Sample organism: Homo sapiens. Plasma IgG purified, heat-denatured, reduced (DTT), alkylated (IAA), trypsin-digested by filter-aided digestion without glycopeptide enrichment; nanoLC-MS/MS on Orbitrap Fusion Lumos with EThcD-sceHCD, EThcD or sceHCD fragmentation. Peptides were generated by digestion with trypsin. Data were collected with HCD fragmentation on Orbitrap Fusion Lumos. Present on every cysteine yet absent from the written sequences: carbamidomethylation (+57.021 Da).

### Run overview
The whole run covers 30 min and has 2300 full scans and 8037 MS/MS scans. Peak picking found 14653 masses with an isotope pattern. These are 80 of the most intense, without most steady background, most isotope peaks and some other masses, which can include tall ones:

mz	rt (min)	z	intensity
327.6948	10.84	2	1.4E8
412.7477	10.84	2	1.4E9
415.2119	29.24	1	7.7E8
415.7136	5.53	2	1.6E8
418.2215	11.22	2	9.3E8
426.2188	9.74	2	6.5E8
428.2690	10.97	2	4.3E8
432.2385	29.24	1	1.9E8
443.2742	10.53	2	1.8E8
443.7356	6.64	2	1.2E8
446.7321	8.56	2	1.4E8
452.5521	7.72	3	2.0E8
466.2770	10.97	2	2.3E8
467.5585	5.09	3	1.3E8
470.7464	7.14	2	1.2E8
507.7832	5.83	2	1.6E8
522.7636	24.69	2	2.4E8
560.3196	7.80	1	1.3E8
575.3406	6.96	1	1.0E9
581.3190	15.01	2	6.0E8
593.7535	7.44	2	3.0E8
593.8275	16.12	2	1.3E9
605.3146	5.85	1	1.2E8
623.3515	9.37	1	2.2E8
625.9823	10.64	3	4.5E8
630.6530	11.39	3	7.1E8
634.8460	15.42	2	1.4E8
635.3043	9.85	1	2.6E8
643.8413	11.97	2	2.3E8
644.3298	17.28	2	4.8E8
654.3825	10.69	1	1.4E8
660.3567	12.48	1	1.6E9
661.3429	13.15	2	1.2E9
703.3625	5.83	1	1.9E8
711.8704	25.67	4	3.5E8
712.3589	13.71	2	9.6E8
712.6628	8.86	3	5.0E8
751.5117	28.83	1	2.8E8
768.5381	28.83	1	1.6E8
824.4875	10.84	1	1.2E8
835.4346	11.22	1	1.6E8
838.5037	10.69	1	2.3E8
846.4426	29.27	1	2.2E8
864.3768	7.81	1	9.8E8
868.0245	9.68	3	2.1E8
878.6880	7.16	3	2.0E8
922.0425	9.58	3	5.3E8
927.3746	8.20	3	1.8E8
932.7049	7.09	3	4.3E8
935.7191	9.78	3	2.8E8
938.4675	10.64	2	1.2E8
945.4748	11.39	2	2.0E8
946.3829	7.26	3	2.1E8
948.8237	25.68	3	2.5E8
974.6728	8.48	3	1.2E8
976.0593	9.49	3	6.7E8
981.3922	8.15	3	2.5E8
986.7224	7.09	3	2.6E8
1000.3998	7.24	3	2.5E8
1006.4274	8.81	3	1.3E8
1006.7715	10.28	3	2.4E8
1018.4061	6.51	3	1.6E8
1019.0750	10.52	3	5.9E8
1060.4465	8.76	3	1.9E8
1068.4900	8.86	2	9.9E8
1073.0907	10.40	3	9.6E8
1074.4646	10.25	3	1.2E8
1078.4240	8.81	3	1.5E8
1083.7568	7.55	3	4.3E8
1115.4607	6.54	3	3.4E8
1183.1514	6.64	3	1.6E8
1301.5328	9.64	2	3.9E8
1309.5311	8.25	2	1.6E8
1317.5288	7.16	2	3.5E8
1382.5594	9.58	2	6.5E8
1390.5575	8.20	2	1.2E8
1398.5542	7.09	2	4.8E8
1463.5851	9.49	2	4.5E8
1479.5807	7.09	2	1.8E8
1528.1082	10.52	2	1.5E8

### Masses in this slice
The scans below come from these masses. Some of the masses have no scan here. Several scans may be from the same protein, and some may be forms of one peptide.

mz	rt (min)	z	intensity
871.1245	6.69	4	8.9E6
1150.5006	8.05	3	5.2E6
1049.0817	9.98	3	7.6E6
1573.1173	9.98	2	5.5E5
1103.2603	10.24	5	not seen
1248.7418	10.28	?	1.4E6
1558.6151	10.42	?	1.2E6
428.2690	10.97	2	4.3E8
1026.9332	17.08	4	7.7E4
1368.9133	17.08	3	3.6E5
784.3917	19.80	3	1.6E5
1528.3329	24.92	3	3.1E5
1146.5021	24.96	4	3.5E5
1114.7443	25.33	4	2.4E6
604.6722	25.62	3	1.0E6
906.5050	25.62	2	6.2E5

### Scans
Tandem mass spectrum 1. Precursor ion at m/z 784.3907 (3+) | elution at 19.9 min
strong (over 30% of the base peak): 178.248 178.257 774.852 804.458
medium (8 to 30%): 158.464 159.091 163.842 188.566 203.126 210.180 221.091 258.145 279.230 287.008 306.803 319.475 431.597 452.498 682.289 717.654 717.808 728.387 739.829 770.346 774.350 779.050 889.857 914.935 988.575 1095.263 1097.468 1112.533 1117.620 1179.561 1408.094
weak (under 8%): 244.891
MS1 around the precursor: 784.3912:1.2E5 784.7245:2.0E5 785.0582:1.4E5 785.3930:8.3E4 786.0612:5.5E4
Labelled peaks: y7 = 804.458, b14^2+ 13C = 774.852, b13^2+ = 717.808, b10 = 1097.468, b12^2+ = 682.289, b14^2+ = 774.350, b17^2+ = 914.935, y9 = 988.575, y2-NH3 = 258.145, y10 = 1117.620
Ranked matches:
- KGETFSCMVGHEALPLAFTQK	0.75
- KGD(me)TFSCMVGHEALPLAFTQK	0.10
Source protein: Immunoglobulin alpha-2 heavy chain (P0DOX2) (or a close relative), if the peptide is right

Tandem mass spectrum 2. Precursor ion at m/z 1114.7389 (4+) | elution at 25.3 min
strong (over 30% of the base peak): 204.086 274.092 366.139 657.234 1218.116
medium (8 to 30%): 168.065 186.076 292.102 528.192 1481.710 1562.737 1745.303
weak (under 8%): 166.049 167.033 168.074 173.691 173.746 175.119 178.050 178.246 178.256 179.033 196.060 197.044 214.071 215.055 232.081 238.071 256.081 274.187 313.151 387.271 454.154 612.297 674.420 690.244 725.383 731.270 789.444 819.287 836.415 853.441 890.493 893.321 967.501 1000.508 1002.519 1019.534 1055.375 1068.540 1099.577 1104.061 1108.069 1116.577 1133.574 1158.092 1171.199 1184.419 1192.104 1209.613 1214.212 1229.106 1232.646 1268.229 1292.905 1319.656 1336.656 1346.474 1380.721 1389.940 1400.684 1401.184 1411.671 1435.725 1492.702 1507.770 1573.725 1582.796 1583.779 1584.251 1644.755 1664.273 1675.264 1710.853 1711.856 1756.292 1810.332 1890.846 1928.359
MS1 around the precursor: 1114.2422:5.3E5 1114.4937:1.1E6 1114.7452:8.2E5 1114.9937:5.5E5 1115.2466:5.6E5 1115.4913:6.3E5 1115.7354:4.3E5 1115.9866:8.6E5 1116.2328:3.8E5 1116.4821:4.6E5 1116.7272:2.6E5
Labelled peaks: ox HexHexNAc = 366.139, ox HexNAc = 204.086, Y1^2+ = 1218.116, ox HexNAc-2H2O = 168.065, Y5^2+ = 1562.737, ox HexNAc-H2O = 186.076, Y4^2+ = 1481.710, ox Hex2HexNAc = 528.192, Y3^2+ 13C = 1401.184, Y0^2+ = 1116.577, Y2^2+ = 1319.656, y6 = 674.420, y3 = 387.271, Y3^2+ = 1400.684, y1 = 175.119, y8 = 890.493, b10 = 1099.577, y9 = 1019.534, b7 = 725.383, b8 = 853.441, y10 = 1133.574, y13 = 1507.770, b9 = 1000.508, y7 = 789.444, int PTN = 313.151, y2 = 274.187, b6 = 612.297, y11 = 1232.646, y18^2+ = 1002.519, b8-NH3 = 836.415
Ranked matches:
- LDAPTNLQFVNETDSTVLVR, glycosylated (about 2223 Da of glycan, composition uncertain), taking the precursor as the M+1 isotope peak	0.90
Source protein: Fibronectin (FN1, P02751)

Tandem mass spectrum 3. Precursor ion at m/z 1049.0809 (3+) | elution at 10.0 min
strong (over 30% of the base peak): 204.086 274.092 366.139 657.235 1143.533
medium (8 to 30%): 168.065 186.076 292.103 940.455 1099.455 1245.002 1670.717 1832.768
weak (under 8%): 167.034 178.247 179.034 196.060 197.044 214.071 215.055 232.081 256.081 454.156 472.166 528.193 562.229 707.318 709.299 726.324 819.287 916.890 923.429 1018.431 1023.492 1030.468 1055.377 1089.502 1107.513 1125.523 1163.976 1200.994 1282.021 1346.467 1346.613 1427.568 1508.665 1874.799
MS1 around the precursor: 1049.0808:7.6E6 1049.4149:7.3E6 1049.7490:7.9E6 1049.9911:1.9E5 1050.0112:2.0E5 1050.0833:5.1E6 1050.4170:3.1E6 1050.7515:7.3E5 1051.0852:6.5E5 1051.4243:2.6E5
Labelled peaks: ox HexHexNAc = 366.139, ox HexNAc = 204.086, ox NeuAc-H2O = 274.092, Y1 = 1143.533, ox HexHexNAcNeuAc = 657.235, Y5 = 1832.768, Y4 = 1670.717, ox HexNAc-2H2O = 168.065, ox NeuAc = 292.103, Y0 = 940.455, ox HexNAc-H2O = 186.076, Y3 = 1508.665, Y2 = 1346.613, ox Hex2HexNAc = 528.193, b6 = 707.318, y5-NH3 = 562.229, Y5^2+ = 916.890, y6 = 726.324, y6-NH3 = 709.299
Ranked matches:
- TLFCN(HexNAc4Hex5NeuAc2)ASK	0.90
Source protein: C4b-binding protein beta chain (C4BPB, P20851)

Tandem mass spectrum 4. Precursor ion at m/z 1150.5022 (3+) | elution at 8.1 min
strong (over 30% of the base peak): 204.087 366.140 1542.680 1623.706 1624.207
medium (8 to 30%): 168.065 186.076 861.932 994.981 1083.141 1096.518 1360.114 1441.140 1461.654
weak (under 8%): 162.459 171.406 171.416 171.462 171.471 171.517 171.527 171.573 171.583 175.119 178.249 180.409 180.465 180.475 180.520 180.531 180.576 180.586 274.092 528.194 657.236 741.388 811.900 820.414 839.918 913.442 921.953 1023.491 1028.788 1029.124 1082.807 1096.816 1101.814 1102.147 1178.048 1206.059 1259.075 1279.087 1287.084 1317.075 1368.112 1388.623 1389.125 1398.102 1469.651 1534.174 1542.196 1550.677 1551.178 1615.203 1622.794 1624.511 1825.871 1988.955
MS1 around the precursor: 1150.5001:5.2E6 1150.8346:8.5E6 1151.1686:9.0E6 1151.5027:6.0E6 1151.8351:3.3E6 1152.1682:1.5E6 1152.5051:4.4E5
Labelled peaks: -
Ranked matches: no reliable match

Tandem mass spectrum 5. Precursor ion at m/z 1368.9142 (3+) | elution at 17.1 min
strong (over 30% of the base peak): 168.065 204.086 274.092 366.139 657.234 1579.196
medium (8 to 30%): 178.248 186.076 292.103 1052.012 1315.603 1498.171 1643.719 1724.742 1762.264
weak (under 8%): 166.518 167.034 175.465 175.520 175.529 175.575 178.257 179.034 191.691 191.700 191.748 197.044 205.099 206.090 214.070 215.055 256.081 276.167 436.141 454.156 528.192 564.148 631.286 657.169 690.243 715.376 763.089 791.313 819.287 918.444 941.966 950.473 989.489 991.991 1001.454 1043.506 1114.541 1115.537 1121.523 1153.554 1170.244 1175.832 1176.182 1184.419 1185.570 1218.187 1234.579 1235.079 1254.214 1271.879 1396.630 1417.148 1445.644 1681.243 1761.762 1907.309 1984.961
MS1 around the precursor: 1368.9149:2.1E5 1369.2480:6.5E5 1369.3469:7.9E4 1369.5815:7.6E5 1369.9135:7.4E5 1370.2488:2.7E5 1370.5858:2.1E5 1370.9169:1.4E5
Labelled peaks: ox HexHexNAc = 366.139, ox HexNAc = 204.086, ox NeuAc-H2O = 274.092, ox HexHexNAcNeuAc = 657.234, ox HexNAc-2H2O = 168.065, Y1^2+ = 1052.012, ox NeuAc = 292.103, ox HexNAc-H2O = 186.076, Y4^2+ = 1315.603, Y2^2+ = 1153.554, Y5^2+ = 1396.630, Y3^2+ 13C = 1235.079, b10 = 1185.570, ox Hex2HexNAc = 528.192, y2 = 276.167, b5 = 631.286, Y3^2+ = 1234.579, b9 13C = 1115.537, b9 = 1114.541, Y0^2+ = 950.473, b6 = 791.313, b8 = 1001.454, y6 = 715.376
Ranked matches:
- KVCQDCPLLAPLN(HexNAc4Hex5NeuAc2)DTR	0.90
Source protein: Alpha-2-HS-glycoprotein (AHSG, P02765)

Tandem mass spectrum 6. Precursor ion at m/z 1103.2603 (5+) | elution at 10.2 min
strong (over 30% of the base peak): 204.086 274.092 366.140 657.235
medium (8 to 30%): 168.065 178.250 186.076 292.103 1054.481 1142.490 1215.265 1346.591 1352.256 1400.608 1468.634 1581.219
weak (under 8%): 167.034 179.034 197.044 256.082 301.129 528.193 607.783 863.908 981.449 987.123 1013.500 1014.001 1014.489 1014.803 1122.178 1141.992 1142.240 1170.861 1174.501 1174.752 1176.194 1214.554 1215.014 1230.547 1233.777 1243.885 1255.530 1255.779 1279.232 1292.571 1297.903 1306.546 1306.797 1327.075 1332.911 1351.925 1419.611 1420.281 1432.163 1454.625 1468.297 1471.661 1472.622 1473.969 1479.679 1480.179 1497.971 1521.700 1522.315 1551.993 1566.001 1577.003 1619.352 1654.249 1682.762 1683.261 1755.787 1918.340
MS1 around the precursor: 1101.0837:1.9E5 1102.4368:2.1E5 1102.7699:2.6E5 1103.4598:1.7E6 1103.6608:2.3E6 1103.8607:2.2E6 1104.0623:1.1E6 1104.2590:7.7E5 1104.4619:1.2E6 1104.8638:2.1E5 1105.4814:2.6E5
Labelled peaks: -
Ranked matches: no confident match

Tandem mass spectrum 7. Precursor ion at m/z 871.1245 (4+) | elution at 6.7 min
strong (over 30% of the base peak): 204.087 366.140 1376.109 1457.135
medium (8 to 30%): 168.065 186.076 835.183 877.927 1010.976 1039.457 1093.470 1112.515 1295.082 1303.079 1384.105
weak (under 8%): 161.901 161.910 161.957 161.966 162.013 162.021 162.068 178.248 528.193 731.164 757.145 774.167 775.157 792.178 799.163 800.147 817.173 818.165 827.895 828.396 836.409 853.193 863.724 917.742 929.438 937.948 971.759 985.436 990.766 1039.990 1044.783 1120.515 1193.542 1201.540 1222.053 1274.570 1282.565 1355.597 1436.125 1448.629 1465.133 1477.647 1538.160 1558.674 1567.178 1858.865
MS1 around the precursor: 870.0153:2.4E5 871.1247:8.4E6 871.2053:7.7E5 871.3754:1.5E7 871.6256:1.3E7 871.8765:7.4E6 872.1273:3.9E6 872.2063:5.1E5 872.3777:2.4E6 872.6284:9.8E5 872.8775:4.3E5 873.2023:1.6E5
Labelled peaks: -
Ranked matches: unknown

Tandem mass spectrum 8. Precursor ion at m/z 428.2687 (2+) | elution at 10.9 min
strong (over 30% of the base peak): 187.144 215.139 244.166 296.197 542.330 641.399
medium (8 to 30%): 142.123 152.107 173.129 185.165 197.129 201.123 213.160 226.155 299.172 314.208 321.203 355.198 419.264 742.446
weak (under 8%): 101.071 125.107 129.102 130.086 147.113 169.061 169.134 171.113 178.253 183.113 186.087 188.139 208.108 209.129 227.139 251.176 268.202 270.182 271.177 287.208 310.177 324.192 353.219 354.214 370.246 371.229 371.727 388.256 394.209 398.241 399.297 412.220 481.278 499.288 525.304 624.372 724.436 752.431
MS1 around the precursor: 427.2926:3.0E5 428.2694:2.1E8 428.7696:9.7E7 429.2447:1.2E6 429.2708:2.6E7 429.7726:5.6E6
Labelled peaks: y2 = 244.166, int LTV-H2O = 296.197, precursor-H2O^2+ = 419.264, y2-H2O = 226.155, int LTV = 314.208, b3 = 299.172, y1 = 147.113, y1-H2O = 129.102, a1 = 101.071, b2 = 186.087, y5-H2O^2+ = 270.182, b5 = 499.288, y1-NH3 = 130.086, b2-NH3 = 169.061, y2-NH3 = 227.139, b5-H2O = 481.278, a3 = 271.177, int GLTV = 371.229
Ranked matches:
- QGLTVLPK	0.80
Source protein: Isoform 3 of Nuclear pore complex protein Nup153 (NUP153, P49790-3), if the peptide is right

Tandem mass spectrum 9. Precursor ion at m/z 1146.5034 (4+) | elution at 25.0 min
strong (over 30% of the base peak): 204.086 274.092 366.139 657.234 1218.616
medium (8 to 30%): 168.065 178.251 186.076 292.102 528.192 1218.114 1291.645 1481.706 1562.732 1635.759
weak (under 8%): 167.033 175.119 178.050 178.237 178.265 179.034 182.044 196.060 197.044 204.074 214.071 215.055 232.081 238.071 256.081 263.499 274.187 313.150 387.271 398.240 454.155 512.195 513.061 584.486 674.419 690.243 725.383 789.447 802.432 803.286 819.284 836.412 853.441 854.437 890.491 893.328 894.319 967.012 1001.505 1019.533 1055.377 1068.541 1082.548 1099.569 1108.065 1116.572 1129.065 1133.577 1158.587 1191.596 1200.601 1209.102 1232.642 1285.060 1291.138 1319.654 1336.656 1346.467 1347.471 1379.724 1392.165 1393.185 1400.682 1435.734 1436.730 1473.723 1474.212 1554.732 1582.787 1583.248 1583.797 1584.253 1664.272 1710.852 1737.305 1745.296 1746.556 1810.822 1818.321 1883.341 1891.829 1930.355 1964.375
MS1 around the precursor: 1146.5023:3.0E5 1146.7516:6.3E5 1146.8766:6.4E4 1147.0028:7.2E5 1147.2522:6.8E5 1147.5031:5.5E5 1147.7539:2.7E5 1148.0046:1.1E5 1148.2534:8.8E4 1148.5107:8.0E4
Labelled peaks: ox HexHexNAc = 366.139, ox HexNAc = 204.086, ox NeuAc-H2O = 274.092, ox HexHexNAcNeuAc = 657.234, Y1^2+ 13C = 1218.616, ox HexNAc-2H2O = 168.065, ox NeuAc = 292.102, Y1^2+ = 1218.114, ox HexNAc-H2O = 186.076, Y5^2+ = 1562.732, Y4^2+ = 1481.706, ox Hex2HexNAc = 528.192, Y1+Fuc^2+ 13C = 1291.645, y1 = 175.119, y9 = 1019.533, Y1+Fuc^2+ = 1291.138, y6 = 674.419, Y3^2+ = 1400.682, y8 = 890.491, y3 = 387.271, Y2^2+ = 1319.654, b10 = 1099.569, b7 = 725.383, y12 = 1379.724, y7 = 789.447, y10 = 1133.577, int PTN = 313.150, b8 13C = 854.437, b8 = 853.441, ox HexHexNAcFuc = 512.195, b8-NH3 = 836.412, y17^2+ = 967.012, y11 = 1232.642, b10-NH3 = 1082.548, y2 = 274.187
Ranked matches:
- LDAPTNLQFVN(HexNAc4Hex5Fuc1NeuAc2)ETDSTVLVR	0.90
Source protein: Fibronectin (FN1, P02751)

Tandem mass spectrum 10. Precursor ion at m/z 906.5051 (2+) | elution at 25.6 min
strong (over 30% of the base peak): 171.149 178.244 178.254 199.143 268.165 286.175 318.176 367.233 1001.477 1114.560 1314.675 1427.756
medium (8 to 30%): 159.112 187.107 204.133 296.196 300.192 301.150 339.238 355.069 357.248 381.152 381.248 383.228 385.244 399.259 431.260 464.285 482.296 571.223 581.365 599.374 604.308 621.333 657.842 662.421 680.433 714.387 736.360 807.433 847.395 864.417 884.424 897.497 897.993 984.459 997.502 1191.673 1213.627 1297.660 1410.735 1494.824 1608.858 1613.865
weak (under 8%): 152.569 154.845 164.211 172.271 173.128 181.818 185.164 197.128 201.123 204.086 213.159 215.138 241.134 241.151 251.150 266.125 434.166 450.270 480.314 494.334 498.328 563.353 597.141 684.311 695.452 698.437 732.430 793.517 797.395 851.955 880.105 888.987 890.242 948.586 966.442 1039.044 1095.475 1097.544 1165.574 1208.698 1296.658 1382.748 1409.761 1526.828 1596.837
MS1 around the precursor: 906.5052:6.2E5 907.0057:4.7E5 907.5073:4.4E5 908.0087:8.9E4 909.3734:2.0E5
Labelled peaks: y8 = 1001.477, b3-H2O = 268.165, y9 = 1114.560, y11 = 1314.675, b3 = 286.175, a2 = 171.149, y3 = 318.176, y12 = 1427.756, b4-H2O = 367.233, b2 = 199.143, y14^2+ = 807.433, y10 = 1213.627, y2 = 204.133, precursor-NH3^2+ = 897.993, b6-H2O = 581.365, y7 = 864.417, precursor-H2O^2+ = 897.497, b11 = 1191.673, y14 = 1613.865, y5 = 621.333, int VSVL = 399.259, y12-NH3 = 1410.735, y2-NH3 = 187.107, y5-NH3 = 604.308, b7-H2O = 680.433, y11-NH3 = 1297.660, y7-NH3 = 847.395, y6 = 736.360, b14 = 1608.858, b13 = 1494.824, int HQDW(kyn) = 571.223, y4 = 431.260, int HQD = 381.152, y8-NH3 = 984.459, b6 = 599.374, b4 = 385.244, y3-NH3 = 301.150, y12^2+ = 714.387, y11^2+ = 657.842, a4 = 357.248, int SVL = 300.192, int LT = 215.138, b8-H2O = 793.517, y9-NH3 = 1097.544, b5 = 498.328, int VL = 213.159, b9 = 948.586, y11-H2O = 1296.658, y12-H2O = 1409.761, y13 = 1526.828, y14-NH3 = 1596.837, int HQ = 266.125, int QDW(kyn) = 434.166, b5-H2O = 480.314, b7 = 698.437, int TV = 201.123, int LH = 251.150, int TV-CO = 173.128, int LT-H2O = 197.128, int VL-CO = 185.164
Ranked matches:
- VVSVLTVLHQDW(kyn)LNGK	0.90
Source protein: Immunoglobulin gamma-1 heavy chain (P0DOX5) (or a close relative)

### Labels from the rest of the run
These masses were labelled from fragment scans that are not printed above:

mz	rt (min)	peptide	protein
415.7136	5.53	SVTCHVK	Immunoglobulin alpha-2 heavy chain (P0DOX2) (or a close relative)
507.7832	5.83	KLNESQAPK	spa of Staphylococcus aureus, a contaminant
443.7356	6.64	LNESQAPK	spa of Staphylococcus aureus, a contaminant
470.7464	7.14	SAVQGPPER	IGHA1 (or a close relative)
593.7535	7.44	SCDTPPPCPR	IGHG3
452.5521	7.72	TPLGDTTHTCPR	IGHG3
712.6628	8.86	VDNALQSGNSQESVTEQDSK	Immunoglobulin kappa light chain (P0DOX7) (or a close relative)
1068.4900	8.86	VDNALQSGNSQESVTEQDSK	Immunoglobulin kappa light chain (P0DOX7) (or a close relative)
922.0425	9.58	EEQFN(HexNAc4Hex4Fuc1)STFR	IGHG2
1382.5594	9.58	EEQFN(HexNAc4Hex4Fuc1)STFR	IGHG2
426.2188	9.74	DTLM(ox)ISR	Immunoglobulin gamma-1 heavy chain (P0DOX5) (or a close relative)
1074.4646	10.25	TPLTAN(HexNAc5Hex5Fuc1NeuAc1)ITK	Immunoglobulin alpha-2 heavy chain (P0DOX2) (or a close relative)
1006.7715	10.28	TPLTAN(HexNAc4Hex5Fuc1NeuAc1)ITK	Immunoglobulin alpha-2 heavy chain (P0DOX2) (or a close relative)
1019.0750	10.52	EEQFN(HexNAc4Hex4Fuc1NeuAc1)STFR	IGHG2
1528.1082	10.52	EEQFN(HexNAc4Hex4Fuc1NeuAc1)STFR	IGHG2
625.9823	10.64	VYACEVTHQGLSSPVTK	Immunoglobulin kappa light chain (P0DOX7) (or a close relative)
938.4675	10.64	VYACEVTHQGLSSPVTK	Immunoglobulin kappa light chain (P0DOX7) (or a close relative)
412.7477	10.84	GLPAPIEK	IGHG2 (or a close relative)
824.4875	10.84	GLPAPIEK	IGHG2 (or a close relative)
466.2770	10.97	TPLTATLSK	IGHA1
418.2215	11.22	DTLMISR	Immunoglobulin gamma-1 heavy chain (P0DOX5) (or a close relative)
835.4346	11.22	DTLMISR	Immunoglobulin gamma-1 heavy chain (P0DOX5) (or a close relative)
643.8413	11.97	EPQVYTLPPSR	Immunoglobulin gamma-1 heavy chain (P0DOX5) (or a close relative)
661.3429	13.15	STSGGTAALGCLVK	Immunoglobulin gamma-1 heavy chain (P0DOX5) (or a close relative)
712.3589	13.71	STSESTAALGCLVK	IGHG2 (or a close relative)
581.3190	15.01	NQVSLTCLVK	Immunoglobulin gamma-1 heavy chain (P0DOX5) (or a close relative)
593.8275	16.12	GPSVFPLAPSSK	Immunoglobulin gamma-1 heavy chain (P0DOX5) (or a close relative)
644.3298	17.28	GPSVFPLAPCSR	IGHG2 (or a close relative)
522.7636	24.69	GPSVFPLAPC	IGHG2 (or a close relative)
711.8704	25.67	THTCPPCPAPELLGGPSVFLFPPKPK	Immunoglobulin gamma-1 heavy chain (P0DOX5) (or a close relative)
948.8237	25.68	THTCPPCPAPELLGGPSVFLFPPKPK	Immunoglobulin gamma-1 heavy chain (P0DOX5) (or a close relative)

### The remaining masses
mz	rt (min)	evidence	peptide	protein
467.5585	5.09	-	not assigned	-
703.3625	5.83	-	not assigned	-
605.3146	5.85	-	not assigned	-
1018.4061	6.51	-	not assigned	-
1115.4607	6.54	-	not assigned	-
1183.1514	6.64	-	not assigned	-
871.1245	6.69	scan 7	not assigned	-
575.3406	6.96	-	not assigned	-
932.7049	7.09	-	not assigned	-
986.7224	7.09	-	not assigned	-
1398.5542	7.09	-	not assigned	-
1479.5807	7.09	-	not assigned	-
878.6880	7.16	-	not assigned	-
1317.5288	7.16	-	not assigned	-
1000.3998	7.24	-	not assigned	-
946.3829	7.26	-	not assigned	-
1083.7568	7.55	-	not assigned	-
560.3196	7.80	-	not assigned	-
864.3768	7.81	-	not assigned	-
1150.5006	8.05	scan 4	not assigned	-
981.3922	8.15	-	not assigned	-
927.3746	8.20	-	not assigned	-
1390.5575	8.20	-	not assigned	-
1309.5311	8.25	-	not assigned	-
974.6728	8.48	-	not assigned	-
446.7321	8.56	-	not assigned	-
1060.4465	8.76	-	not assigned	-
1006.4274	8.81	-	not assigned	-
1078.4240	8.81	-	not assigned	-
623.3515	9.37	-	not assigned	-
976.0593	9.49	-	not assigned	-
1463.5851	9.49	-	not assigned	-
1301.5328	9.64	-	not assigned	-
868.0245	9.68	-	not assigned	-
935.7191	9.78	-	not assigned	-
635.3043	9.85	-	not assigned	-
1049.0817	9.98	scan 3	TLFCN(HexNAc4Hex5NeuAc2)ASK	C4BPB
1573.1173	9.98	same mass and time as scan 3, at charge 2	TLFCN(HexNAc4Hex5NeuAc2)ASK	C4BPB
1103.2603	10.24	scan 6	not assigned	-
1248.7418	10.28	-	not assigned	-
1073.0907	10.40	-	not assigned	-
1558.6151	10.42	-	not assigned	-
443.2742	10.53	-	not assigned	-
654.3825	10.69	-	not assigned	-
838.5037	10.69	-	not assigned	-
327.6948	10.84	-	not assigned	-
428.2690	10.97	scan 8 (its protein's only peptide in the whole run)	QGLTVLPK (uncertain)	NUP153, if the peptide is right (rests on one peptide)
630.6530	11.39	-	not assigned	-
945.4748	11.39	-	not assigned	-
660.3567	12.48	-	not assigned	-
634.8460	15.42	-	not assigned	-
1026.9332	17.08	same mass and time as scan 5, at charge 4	KVCQDCPLLAPLN(HexNAc4Hex5NeuAc2)DTR	AHSG
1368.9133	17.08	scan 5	KVCQDCPLLAPLN(HexNAc4Hex5NeuAc2)DTR	AHSG
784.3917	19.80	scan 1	KGETFSCMVGHEALPLAFTQK (uncertain)	Immunoglobulin alpha-2 heavy chain (P0DOX2) (or a close relative), if the peptide is right
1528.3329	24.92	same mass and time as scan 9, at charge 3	LDAPTNLQFVN(HexNAc4Hex5Fuc1NeuAc2)ETDSTVLVR	FN1
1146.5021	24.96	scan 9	LDAPTNLQFVN(HexNAc4Hex5Fuc1NeuAc2)ETDSTVLVR	FN1
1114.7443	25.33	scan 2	LDAPTNLQFVNETDSTVLVR, glycosylated (about 2223 Da of glycan, composition uncertain), taking the precursor as the M+1 isotope peak	FN1
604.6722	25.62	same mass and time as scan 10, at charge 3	VVSVLTVLHQDW(kyn)LNGK	Immunoglobulin gamma-1 heavy chain (P0DOX5) (or a close relative)
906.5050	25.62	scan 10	VVSVLTVLHQDW(kyn)LNGK	Immunoglobulin gamma-1 heavy chain (P0DOX5) (or a close relative)
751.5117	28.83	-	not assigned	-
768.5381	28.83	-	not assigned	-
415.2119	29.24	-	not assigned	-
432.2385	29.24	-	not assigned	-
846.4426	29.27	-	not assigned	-